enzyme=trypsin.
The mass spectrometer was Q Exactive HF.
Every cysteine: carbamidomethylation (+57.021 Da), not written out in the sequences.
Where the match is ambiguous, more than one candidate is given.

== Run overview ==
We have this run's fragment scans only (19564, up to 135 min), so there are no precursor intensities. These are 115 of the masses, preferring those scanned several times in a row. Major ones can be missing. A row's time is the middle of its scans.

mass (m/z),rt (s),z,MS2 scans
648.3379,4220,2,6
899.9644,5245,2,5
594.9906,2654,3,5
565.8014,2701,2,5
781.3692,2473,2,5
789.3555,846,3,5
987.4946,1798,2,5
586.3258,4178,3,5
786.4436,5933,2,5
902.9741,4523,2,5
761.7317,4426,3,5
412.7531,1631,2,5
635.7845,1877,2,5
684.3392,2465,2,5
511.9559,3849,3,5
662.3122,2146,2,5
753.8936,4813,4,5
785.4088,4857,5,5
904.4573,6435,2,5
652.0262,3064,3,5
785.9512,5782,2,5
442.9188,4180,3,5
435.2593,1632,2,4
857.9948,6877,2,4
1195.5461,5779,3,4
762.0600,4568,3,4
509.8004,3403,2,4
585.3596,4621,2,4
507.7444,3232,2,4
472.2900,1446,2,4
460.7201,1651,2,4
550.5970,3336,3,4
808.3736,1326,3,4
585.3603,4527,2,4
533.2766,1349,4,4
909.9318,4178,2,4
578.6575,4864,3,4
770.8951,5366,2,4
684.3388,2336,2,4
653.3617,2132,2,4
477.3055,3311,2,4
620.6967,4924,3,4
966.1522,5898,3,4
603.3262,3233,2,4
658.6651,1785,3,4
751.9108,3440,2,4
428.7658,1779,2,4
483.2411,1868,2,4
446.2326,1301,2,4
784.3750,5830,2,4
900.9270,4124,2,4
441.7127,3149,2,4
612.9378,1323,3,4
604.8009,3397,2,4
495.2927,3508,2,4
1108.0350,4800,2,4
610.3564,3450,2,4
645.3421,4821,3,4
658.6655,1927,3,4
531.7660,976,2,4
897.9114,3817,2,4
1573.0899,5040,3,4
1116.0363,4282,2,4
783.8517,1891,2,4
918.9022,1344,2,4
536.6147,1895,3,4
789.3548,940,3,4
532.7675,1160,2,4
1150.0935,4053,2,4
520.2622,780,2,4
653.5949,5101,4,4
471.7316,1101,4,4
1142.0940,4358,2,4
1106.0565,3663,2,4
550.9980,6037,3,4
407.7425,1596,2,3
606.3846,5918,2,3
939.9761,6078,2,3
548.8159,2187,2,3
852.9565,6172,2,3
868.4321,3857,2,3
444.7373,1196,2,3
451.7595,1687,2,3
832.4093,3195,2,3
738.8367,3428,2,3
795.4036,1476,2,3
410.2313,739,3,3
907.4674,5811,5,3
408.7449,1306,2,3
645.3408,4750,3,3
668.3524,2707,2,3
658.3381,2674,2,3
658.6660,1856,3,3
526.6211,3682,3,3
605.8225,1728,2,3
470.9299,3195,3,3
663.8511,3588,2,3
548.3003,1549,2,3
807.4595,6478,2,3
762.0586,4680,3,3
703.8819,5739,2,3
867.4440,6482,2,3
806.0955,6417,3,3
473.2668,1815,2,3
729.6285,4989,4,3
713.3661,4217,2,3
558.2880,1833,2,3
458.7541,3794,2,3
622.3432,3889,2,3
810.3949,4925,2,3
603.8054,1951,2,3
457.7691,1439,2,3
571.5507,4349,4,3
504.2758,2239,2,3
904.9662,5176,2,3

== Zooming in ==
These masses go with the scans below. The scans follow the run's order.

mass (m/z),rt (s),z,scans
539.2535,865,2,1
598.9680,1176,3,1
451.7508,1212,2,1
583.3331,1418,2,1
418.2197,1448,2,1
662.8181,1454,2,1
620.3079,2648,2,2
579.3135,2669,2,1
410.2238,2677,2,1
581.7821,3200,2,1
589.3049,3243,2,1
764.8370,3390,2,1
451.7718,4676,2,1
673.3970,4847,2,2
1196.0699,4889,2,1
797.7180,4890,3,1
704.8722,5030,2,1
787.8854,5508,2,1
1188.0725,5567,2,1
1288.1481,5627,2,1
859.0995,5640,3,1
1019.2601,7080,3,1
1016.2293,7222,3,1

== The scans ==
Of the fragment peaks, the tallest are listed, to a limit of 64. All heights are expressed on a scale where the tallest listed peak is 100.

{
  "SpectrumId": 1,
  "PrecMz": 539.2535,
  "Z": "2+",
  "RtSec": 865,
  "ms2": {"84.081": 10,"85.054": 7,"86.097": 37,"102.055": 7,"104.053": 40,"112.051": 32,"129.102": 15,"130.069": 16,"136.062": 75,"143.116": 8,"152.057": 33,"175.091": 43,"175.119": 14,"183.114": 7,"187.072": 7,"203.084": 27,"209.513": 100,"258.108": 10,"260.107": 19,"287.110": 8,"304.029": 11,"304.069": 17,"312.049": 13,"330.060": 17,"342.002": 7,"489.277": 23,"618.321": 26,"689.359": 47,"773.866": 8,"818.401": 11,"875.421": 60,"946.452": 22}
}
Annotated peaks: 175.119 [y_1]; 489.277 [y_4]; 618.321 [y_5]; 689.359 [y_6]; 818.401 [y_7]; 875.421 [y_8]; 946.452 [y_9]; 203.084 [b_2]; 260.107 [b_3]; 175.091 [a_2]; 187.072 [internal-GE]; 258.108 [internal-AGE]; 86.097 [Imm-L/I]; 102.055 [Imm-E]; 104.053 [Imm-M]
Peptide matches: {"MAGEAESNLR": "confident, 99%"}

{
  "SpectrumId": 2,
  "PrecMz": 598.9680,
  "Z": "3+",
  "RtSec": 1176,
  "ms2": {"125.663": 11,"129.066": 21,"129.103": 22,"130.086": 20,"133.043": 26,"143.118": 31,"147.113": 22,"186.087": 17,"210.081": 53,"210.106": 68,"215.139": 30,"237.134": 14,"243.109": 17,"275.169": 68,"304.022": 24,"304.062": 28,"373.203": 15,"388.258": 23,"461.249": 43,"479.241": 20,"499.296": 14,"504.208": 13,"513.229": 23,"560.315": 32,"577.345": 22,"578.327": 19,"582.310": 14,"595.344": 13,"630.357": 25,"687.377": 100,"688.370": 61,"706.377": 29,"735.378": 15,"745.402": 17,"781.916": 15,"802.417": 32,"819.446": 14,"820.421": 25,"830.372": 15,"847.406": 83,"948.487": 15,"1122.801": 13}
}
Annotated peaks: 147.113 [y_1]; 275.169 [y_3]; 388.258 [y_4]; 630.357 [y_6]; 687.377 [y_7]; 847.406 [y_8]; 578.327 [b_5]; 706.377 [b_6]; 820.421 [b_8]; 948.487 [b_9]; 129.103 [y_1-18]; 130.086 [y_1-17]; 499.296 [y_5-17]; 830.372 [y_8-17]; 461.249 [b_4-18]; 560.315 [b_5-18]; 688.370 [b_6-18]; 745.402 [b_7-18]; 373.203 [b_7-18^2]; 802.417 [b_8-18]; 215.139 [a_2]; 129.066 [internal-GA]; 186.087 [internal-QG]; 237.134 [internal-VH]; 243.109 [internal-NQ]; 133.043 [Imm-C(cam)]
Peptide matches: {"EIVHVQGGQCGNQIGAK": "confident, 99%"}

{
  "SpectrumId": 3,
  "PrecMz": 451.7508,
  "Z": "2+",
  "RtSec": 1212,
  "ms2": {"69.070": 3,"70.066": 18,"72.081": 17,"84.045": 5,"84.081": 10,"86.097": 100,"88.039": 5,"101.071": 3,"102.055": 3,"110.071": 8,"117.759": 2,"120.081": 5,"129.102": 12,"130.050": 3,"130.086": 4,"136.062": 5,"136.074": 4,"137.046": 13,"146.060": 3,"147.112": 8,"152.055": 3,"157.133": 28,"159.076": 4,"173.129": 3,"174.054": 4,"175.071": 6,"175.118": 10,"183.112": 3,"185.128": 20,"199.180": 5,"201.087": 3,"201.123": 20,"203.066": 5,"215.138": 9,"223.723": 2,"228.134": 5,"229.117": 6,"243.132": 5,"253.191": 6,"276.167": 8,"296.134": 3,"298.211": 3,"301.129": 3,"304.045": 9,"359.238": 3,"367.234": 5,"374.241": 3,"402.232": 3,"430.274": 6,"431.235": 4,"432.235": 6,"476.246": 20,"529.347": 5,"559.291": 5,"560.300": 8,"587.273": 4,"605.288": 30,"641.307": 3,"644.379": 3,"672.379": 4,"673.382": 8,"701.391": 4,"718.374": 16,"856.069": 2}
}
Annotated peaks: 175.118 [y_1]; 276.167 [y_2]; 476.246 [y_4]; 605.288 [y_5]; 718.374 [y_6]; 185.128 [b_2]; 298.211 [b_3]; 587.273 [y_5-18]; 157.133 [a_2]; 201.087 [internal-EA]; 215.138 [internal-IE-28]; 243.132 [internal-IE]; 84.045 [Imm-E-18]; 86.097 [Imm-L/I]; 102.055 [Imm-E]
Peptide matches: {"ALIEAETR": "confident, 99%"}

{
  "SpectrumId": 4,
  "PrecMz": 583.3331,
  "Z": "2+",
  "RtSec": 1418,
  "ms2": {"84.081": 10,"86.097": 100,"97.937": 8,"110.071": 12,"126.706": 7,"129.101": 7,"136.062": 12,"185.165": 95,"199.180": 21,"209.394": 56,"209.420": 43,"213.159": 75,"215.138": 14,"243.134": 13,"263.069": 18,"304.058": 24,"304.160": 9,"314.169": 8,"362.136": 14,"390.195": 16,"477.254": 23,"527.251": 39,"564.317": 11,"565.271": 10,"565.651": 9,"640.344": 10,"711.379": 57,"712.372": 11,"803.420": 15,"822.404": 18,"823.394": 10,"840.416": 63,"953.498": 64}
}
Annotated peaks: 390.195 [y_3]; 527.251 [y_4]; 640.344 [y_5]; 711.379 [y_6]; 840.416 [y_7]; 953.498 [y_8]; 477.254 [y_8^2]; 213.159 [b_2]; 129.101 [y_1-18]; 822.404 [y_7-18]; 823.394 [y_7-17]; 185.165 [a_2]; 215.138 [internal-IE-28]; 243.134 [internal-IE]; 314.169 [internal-IEA]; 84.081 [Imm-K-17]; 86.097 [Imm-L/I]; 110.071 [Imm-H]
Peptide matches: {"VLIEAIHNEK": "confident, 99%"}

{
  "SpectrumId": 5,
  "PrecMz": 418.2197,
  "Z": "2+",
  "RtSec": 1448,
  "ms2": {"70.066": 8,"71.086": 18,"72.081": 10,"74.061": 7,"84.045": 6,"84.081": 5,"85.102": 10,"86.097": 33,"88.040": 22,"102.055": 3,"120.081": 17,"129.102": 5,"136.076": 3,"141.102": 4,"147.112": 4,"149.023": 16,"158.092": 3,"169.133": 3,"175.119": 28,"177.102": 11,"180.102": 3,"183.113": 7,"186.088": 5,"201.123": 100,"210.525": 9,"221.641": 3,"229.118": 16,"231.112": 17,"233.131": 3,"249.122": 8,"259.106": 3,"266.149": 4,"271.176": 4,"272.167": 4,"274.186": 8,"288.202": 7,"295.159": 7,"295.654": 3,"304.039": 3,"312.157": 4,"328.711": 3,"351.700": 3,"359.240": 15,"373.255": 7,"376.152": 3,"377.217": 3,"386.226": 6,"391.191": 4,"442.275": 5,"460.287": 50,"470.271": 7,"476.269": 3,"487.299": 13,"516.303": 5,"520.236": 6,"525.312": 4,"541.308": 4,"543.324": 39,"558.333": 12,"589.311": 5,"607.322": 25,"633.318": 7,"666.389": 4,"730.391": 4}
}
Annotated peaks: 175.119 [y_1]; 288.202 [y_2]; 359.240 [y_3]; 460.287 [y_4]; 607.322 [y_5]; 229.118 [b_2]; 376.152 [b_3]; 158.092 [y_1-17]; 271.176 [y_2-17]; 442.275 [y_4-18]; 221.641 [y_4-18^2]; 543.324 [y_5-64]; 589.311 [y_5-18]; 295.159 [y_5-18^2]; 295.654 [y_5-17^2]; 351.700 [y_6-18^2]; 312.157 [b_3-64]; 88.040 [a_1]; 201.123 [a_2]; 74.061 [Imm-T]; 86.097 [Imm-L/I]
Peptide matches: {"DLM(ox)TAIR": "confident, 99%"}

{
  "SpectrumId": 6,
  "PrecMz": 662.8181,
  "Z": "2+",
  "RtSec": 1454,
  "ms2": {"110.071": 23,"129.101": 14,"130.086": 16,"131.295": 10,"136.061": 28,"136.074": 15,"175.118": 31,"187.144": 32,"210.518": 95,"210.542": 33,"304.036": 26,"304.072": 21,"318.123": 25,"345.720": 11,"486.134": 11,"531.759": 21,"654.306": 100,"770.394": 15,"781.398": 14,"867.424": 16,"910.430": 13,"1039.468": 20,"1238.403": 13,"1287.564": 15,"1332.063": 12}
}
Annotated peaks: no assignments
Peptide matches: none found

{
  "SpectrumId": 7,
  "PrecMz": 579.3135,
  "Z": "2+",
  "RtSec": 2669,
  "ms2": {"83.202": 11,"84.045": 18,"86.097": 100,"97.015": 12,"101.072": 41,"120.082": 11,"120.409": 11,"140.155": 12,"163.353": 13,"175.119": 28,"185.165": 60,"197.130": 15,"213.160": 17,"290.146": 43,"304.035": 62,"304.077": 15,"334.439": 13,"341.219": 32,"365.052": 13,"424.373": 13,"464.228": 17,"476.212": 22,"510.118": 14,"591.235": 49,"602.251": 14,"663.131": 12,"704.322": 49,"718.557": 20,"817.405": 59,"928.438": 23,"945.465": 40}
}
Annotated peaks: 175.119 [y_1]; 290.146 [y_2]; 476.212 [y_4]; 591.235 [y_5]; 704.322 [y_6]; 817.405 [y_7]; 945.465 [y_8]; 213.160 [b_2]; 341.219 [b_3]; 928.438 [y_8-17]; 464.228 [y_8-18^2]; 185.165 [a_2]; 84.045 [Imm-Q-17]; 86.097 [Imm-L/I]; 101.072 [Imm-Q]
Peptide matches: {"VIQLIDADDR": "confident, 99%"}

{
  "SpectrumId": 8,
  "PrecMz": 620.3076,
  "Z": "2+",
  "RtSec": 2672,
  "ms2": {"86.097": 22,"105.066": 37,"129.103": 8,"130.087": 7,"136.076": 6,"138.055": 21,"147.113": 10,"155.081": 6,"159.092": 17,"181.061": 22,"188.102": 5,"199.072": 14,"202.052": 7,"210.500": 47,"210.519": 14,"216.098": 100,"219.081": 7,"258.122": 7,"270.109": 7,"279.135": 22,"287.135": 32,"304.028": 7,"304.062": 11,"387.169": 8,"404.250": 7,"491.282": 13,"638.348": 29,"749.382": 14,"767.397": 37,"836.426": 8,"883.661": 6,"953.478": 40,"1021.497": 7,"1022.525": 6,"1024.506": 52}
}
Annotated peaks: 147.113 [y_1]; 404.250 [y_4]; 491.282 [y_5]; 638.348 [y_6]; 767.397 [y_7]; 953.478 [y_8]; 1024.506 [y_9]; 216.098 [b_2]; 287.135 [b_3]; 129.103 [y_1-18]; 130.087 [y_1-17]; 749.382 [y_7-18]; 199.072 [b_2-17]; 270.109 [b_3-17]; 188.102 [a_2]; 258.122 [internal-AW]; 387.169 [internal-AWE]; 159.092 [Imm-W]
Peptide matches: {"SQAWEFSGTVK": "probable, 90%"}

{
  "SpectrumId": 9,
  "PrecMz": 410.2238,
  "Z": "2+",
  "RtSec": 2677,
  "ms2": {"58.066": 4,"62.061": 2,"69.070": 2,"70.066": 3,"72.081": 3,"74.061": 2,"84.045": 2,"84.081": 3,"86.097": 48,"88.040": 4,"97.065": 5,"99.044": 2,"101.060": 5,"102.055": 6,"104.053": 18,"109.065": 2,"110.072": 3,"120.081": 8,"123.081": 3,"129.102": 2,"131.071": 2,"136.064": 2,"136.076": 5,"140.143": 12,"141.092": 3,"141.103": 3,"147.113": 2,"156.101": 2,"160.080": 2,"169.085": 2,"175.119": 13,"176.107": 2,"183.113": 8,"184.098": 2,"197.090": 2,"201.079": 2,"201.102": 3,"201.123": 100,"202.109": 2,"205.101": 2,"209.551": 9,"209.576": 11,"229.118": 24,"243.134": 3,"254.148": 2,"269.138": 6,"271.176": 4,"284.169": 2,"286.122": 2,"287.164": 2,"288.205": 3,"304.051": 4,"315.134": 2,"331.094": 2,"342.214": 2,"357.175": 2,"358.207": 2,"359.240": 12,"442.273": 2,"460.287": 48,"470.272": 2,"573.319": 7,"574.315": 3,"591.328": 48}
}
Against scan 5, the neutral mass is about 15.99 Da lighter. Shared peaks include that scan's b_2, y_1, y_2, y_3 and y_4. Shifted by that mass: scan 5's y_5 to 591.328.
Annotated peaks: 175.119 [y_1]; 288.205 [y_2]; 359.240 [y_3]; 460.287 [y_4]; 591.328 [y_5]; 229.118 [b_2]; 271.176 [y_2-17]; 342.214 [y_3-17]; 442.273 [y_4-18]; 573.319 [y_5-18]; 287.164 [y_5-18^2]; 88.040 [a_1]; 201.123 [a_2]; 74.061 [Imm-T]; 86.097 [Imm-L/I]; 104.053 [Imm-M]
Peptide matches: {"DLMTAIR": "confident, 99%"}

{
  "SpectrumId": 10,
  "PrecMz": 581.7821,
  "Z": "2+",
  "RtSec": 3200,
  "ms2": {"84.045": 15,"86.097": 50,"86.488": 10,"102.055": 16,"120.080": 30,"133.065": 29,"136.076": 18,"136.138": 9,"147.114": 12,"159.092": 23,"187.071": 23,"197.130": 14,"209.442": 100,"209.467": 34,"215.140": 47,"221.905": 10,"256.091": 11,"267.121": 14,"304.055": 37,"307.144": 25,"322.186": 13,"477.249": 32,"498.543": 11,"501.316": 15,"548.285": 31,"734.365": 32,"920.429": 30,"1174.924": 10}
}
Annotated peaks: 147.114 [y_1]; 307.144 [y_2]; 477.249 [y_4]; 548.285 [y_5]; 734.365 [y_6]; 920.429 [y_8]; 102.055 [a_1]; 215.140 [a_2]; 187.071 [internal-GE]; 84.045 [Imm-E-18]; 86.097 [Imm-L/I]; 159.092 [Imm-W]
Peptide matches: {"ELGEWAGLCK": "confident, 99%"}

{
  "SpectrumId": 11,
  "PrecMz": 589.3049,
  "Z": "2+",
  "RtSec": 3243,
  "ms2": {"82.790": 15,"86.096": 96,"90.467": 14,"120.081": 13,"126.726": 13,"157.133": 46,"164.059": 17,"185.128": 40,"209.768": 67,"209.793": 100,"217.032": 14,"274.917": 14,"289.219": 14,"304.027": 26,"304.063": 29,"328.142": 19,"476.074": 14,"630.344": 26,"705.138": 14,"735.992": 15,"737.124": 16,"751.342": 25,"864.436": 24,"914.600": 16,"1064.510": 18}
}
Annotated peaks: 751.342 [y_6]; 864.436 [y_7]; 1064.510 [y_9]; 185.128 [b_2]; 157.133 [a_2]; 86.096 [Imm-L/I]
Peptide matches: {"LAELMQMDVK": "probable, 90%"}

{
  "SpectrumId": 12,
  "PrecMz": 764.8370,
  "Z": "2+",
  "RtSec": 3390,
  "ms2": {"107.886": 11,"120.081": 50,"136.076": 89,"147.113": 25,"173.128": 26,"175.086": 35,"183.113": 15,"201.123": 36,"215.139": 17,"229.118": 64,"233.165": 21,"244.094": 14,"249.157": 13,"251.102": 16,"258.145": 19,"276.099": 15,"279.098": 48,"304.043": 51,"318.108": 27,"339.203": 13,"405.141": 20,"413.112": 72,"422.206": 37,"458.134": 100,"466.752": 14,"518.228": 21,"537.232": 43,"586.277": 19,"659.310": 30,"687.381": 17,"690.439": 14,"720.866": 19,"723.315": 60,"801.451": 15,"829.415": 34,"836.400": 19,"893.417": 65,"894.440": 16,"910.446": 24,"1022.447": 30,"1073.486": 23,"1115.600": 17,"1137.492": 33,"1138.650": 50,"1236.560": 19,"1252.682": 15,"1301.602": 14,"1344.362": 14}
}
Annotated peaks: 147.113 [y_1]; 422.206 [y_3]; 537.232 [y_4]; 723.315 [y_5]; 836.400 [y_6]; 893.417 [y_7]; 1137.492 [y_9]; 229.118 [b_2]; 258.145 [y_2-17]; 659.310 [y_5-64]; 829.415 [y_7-64]; 1073.486 [y_9-64]; 1236.560 [y_10-64]; 201.123 [a_2]; 136.076 [Imm-Y]
Peptide matches: {"IDYDEGLWDM(ox)QK": "confident, 99%"}

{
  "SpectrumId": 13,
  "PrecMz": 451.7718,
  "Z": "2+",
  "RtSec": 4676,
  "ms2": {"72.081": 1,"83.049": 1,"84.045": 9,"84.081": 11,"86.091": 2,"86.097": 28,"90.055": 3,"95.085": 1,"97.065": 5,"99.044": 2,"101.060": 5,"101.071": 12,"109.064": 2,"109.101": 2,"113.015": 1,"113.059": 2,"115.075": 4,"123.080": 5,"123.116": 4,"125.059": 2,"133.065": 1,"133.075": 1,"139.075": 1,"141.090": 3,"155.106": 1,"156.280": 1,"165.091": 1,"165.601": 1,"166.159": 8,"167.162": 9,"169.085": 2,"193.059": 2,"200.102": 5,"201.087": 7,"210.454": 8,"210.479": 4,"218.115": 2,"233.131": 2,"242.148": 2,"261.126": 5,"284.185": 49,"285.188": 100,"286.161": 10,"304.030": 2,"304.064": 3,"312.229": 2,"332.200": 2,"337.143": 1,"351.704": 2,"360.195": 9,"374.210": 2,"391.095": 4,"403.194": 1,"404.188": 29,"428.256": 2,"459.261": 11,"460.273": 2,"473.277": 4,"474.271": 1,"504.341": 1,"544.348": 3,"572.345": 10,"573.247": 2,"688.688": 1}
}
Annotated peaks: 90.055 [y_1]; 218.115 [y_2]; 261.126 [b_2]; 360.195 [b_3]; 459.261 [b_4]; 572.345 [b_5]; 200.102 [y_2-18]; 201.087 [y_2-17]; 233.131 [a_2]; 332.200 [a_3]; 544.348 [a_5]; 72.081 [Imm-V]; 84.045 [Imm-Q-17]; 86.097 [Imm-L/I]; 101.071 [Imm-Q]
Peptide matches: {"M(ox)LVVLLQA": "probable, 85%", "something else": "unlikely, 15%"}

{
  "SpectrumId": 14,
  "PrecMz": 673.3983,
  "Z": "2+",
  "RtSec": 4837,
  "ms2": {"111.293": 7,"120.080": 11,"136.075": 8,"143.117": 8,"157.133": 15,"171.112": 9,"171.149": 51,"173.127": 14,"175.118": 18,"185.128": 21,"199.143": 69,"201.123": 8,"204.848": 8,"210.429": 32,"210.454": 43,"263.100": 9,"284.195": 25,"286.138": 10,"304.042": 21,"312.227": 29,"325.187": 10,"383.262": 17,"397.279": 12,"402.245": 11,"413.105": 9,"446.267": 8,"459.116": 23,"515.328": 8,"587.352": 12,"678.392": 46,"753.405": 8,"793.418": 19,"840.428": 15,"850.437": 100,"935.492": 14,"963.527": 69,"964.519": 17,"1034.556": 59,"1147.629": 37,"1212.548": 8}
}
Annotated peaks: 175.118 [y_1]; 402.245 [y_3]; 515.328 [y_4]; 678.392 [y_5]; 793.418 [y_6]; 850.437 [y_7]; 963.527 [y_8]; 1034.556 [y_9]; 1147.629 [y_10]; 199.143 [b_2]; 312.227 [b_3]; 383.262 [b_4]; 171.149 [a_2]; 143.117 [internal-LG-28]; 157.133 [internal-LA-28]; 171.112 [internal-LG]; 185.128 [internal-LA]; 284.195 [internal-VLA]; 286.138 [internal-LGD]; 397.279 [internal-VLAL]; 136.075 [Imm-Y]
Peptide matches: {"VVLALGDYLQVR": "confident, 99%"}

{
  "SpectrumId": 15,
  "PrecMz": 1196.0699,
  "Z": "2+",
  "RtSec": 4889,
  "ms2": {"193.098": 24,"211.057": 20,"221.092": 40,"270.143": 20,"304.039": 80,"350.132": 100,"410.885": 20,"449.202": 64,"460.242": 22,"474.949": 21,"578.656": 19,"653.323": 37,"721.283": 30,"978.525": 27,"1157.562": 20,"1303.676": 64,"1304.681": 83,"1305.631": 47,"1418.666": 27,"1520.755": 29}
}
Annotated peaks: 978.525 [y_8]; 1303.676 [y_11]; 221.092 [b_2]; 350.132 [b_3]; 449.202 [b_4]; 193.098 [a_2]; 1304.681 [y_11 M+1]
Peptide matches: {"GYEVIYM(ox)TDPIDEYAVQQLK": "probable, 90%"}

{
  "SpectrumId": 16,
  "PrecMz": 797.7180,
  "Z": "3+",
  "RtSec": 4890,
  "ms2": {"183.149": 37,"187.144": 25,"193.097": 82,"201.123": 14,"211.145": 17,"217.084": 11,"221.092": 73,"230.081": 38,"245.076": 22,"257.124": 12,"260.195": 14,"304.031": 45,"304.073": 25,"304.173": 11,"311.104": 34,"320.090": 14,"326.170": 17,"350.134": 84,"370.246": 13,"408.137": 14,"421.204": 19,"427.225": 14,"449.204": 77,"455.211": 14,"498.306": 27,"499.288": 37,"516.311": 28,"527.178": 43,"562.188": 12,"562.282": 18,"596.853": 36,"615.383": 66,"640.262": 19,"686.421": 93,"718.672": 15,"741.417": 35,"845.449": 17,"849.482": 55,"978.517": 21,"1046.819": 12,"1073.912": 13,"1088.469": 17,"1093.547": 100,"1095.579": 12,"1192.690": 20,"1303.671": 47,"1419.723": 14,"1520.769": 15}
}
Same neutral mass as scan 15, in a different charge state and at about the same time. Shared peaks include scan 15's b_2, b_3, b_4, y_8 and y_11.
Annotated peaks: 260.195 [y_2]; 516.311 [y_4]; 615.383 [y_5]; 686.421 [y_6]; 849.482 [y_7]; 978.517 [y_8]; 1093.547 [y_9]; 1303.671 [y_11]; 221.092 [b_2]; 350.134 [b_3]; 449.204 [b_4]; 562.282 [b_5]; 1088.469 [b_9]; 370.246 [y_3-18]; 498.306 [y_4-18]; 499.288 [y_4-17]; 193.097 [a_2]; 183.149 [internal-PI-28]; 211.145 [internal-PI]; 245.076 [internal-DE]; 257.124 [internal-QQ]; 311.104 [internal-YM(ox)]; 326.170 [internal-DPI]; 408.137 [internal-DEY]; 455.211 [internal-PIDE]; 527.178 [internal-YM(ox)TD]
Peptide matches: {"GYEVIYM(ox)TDPIDEYAVQQLK": "confident, 99%"}

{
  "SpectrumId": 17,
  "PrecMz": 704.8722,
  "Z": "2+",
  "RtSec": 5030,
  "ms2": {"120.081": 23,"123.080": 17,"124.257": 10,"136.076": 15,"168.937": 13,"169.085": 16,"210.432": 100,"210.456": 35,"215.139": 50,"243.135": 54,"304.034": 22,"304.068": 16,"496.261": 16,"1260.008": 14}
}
Annotated peaks: 496.261 [y_3]; 243.135 [b_2]; 215.139 [a_2]; 136.076 [Imm-Y]
Peptide matches: {"LEVDEITLWYK": "possible, 60%", "something else": "possible, 40%"}

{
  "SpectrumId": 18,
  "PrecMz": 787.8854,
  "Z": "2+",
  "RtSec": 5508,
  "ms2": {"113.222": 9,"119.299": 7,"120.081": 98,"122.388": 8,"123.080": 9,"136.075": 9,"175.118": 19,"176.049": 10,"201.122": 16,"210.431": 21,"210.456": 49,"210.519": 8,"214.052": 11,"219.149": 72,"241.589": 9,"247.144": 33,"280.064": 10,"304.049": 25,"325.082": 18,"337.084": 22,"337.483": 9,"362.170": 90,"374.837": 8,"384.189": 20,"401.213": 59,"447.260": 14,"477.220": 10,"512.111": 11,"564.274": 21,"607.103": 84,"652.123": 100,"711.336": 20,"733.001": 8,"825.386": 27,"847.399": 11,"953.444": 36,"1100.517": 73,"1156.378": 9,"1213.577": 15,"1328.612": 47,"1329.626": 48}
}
Annotated peaks: 175.118 [y_1]; 401.213 [y_3]; 564.274 [y_4]; 711.336 [y_5]; 825.386 [y_6]; 953.444 [y_7]; 477.220 [y_7^2]; 1100.517 [y_8]; 1213.577 [y_9]; 1328.612 [y_10]; 247.144 [b_2]; 362.170 [b_3]; 384.189 [y_3-17]; 847.399 [b_7-17]; 219.149 [a_2]; 120.081 [Imm-F]; 136.075 [Imm-Y]; 1329.626 [y_10 M+1]
Peptide matches: {"FVDIFQNFYPER": "confident, 99%"}

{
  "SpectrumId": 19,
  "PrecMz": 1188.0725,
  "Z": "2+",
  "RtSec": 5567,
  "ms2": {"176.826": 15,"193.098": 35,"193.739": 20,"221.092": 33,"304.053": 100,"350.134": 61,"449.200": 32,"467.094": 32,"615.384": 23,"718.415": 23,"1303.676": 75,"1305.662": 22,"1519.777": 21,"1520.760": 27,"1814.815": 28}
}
Against scan 15, this peptide measures about 15.99 Da lighter. The peaks in common include that scan's b_2, b_3, b_4 and y_11.
Annotated peaks: 615.384 [y_5]; 1303.676 [y_11]; 1519.777 [y_13]; 221.092 [b_2]; 350.134 [b_3]; 449.200 [b_4]; 193.098 [a_2]
Peptide matches: {"GYEVIYMTDPIDEYAVQQLK": "probable, 90%"}

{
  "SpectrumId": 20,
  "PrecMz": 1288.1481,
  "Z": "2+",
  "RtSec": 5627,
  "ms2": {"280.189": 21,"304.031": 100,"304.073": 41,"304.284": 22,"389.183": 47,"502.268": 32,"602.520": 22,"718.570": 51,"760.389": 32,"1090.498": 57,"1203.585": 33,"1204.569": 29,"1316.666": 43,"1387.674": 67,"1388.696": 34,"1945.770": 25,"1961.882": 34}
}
Annotated peaks: 760.389 [y_6]; 1090.498 [y_9]; 1203.585 [y_10]; 1316.666 [y_11]; 389.183 [b_3]; 502.268 [b_4]
Peptide matches: {"LM(ox)QLLEEDTVAILDSQLNEEQK": "probable, 90%"}

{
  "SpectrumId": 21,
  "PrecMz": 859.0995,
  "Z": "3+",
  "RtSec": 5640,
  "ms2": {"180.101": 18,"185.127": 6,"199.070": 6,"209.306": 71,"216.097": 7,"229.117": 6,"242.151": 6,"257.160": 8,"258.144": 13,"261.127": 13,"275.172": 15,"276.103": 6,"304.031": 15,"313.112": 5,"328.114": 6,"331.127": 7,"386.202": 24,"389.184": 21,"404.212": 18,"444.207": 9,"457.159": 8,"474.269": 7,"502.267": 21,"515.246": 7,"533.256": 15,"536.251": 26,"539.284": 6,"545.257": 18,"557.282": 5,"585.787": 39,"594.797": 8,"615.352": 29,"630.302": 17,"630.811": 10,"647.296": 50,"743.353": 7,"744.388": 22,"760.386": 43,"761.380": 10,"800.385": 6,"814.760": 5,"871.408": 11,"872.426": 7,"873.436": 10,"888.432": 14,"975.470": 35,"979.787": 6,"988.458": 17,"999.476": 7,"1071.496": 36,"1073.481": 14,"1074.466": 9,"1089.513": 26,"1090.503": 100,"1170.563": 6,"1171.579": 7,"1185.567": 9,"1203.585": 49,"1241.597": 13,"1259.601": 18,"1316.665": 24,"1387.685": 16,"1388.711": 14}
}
Same neutral mass as scan 20, at another charge and at about the same time. Shared peaks include scan 20's b_3, b_4, y_6, y_9, y_10 and y_11.
Annotated peaks: 275.172 [y_2]; 404.212 [y_3]; 533.256 [y_4]; 647.296 [y_5]; 760.386 [y_6]; 888.432 [y_7]; 975.470 [y_8]; 1090.503 [y_9]; 1203.585 [y_10]; 1316.665 [y_11]; 1387.685 [y_12]; 261.127 [b_2]; 389.184 [b_3]; 502.267 [b_4]; 615.352 [b_5]; 744.388 [b_6]; 873.436 [b_7]; 988.458 [b_8]; 1089.513 [b_9]; 1259.601 [b_11]; 257.160 [y_2-18]; 258.144 [y_2-17]; 386.202 [y_3-18]; 515.246 [y_4-18]; 743.353 [y_6-17]; 871.408 [y_7-17]; 1073.481 [y_9-17]; 1185.567 [y_10-18]; 1071.496 [b_9-18]; 1170.563 [b_10-18]; 1241.597 [b_11-18]; 474.269 [a_4]; 185.127 [internal-AI]; 216.097 [internal-SQ]; 229.117 [internal-LD]; 242.151 [internal-QL]; 444.207 [internal-LDSQ]
Peptide matches: {"LM(ox)QLLEEDTVAILDSQLNEEQK": "confident, 99%"}

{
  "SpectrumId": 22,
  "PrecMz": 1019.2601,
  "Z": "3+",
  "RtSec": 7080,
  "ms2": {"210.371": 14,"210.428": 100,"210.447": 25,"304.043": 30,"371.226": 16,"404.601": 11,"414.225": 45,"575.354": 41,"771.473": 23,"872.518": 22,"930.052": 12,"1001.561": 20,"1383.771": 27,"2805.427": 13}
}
Annotated peaks: 575.354 [y_5]; 771.473 [y_7]; 872.518 [y_8]; 1001.561 [y_9]; 1383.771 [y_13]; 371.226 [b_4]
Peptide matches: {"LGSLLPVLSPTSLPSPLPATLETPVPAFLK": "possible, 60%", "something else": "possible, 40%"}

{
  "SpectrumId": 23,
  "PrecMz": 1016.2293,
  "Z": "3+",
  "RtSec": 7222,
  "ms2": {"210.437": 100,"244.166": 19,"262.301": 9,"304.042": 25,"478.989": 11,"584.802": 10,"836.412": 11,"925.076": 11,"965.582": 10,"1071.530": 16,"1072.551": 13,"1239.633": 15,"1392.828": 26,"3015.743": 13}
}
Annotated peaks: 244.166 [y_2]; 1392.828 [y_13]; 1071.530 [b_9]; 1239.633 [b_11]
Peptide matches: {"IPIFEEQVDPAVTSQPLTALLEQLGIPK": "possible, 60%", "something else": "possible, 40%"}

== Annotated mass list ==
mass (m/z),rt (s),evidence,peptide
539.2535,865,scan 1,MAGEAESNLR
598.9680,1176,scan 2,EIVHVQGGQCGNQIGAK
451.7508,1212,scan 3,ALIEAETR
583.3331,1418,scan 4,VLIEAIHNEK
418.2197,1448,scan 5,DLM(ox)TAIR
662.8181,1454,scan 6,unknown
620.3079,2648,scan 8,SQAWEFSGTVK
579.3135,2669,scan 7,VIQLIDADDR
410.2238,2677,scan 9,DLMTAIR
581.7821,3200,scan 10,ELGEWAGLCK
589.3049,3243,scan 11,LAELMQMDVK
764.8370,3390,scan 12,IDYDEGLWDM(ox)QK
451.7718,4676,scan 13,M(ox)LVVLLQA
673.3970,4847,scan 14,VVLALGDYLQVR
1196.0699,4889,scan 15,GYEVIYM(ox)TDPIDEYAVQQLK
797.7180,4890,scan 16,GYEVIYM(ox)TDPIDEYAVQQLK
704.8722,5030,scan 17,LEVDEITLWYK (uncertain)
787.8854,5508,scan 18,FVDIFQNFYPER
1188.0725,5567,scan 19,GYEVIYMTDPIDEYAVQQLK
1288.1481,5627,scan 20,LM(ox)QLLEEDTVAILDSQLNEEQK
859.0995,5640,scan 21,LM(ox)QLLEEDTVAILDSQLNEEQK
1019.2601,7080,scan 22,LGSLLPVLSPTSLPSPLPATLETPVPAFLK (uncertain)
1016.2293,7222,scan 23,IPIFEEQVDPAVTSQPLTALLEQLGIPK (uncertain)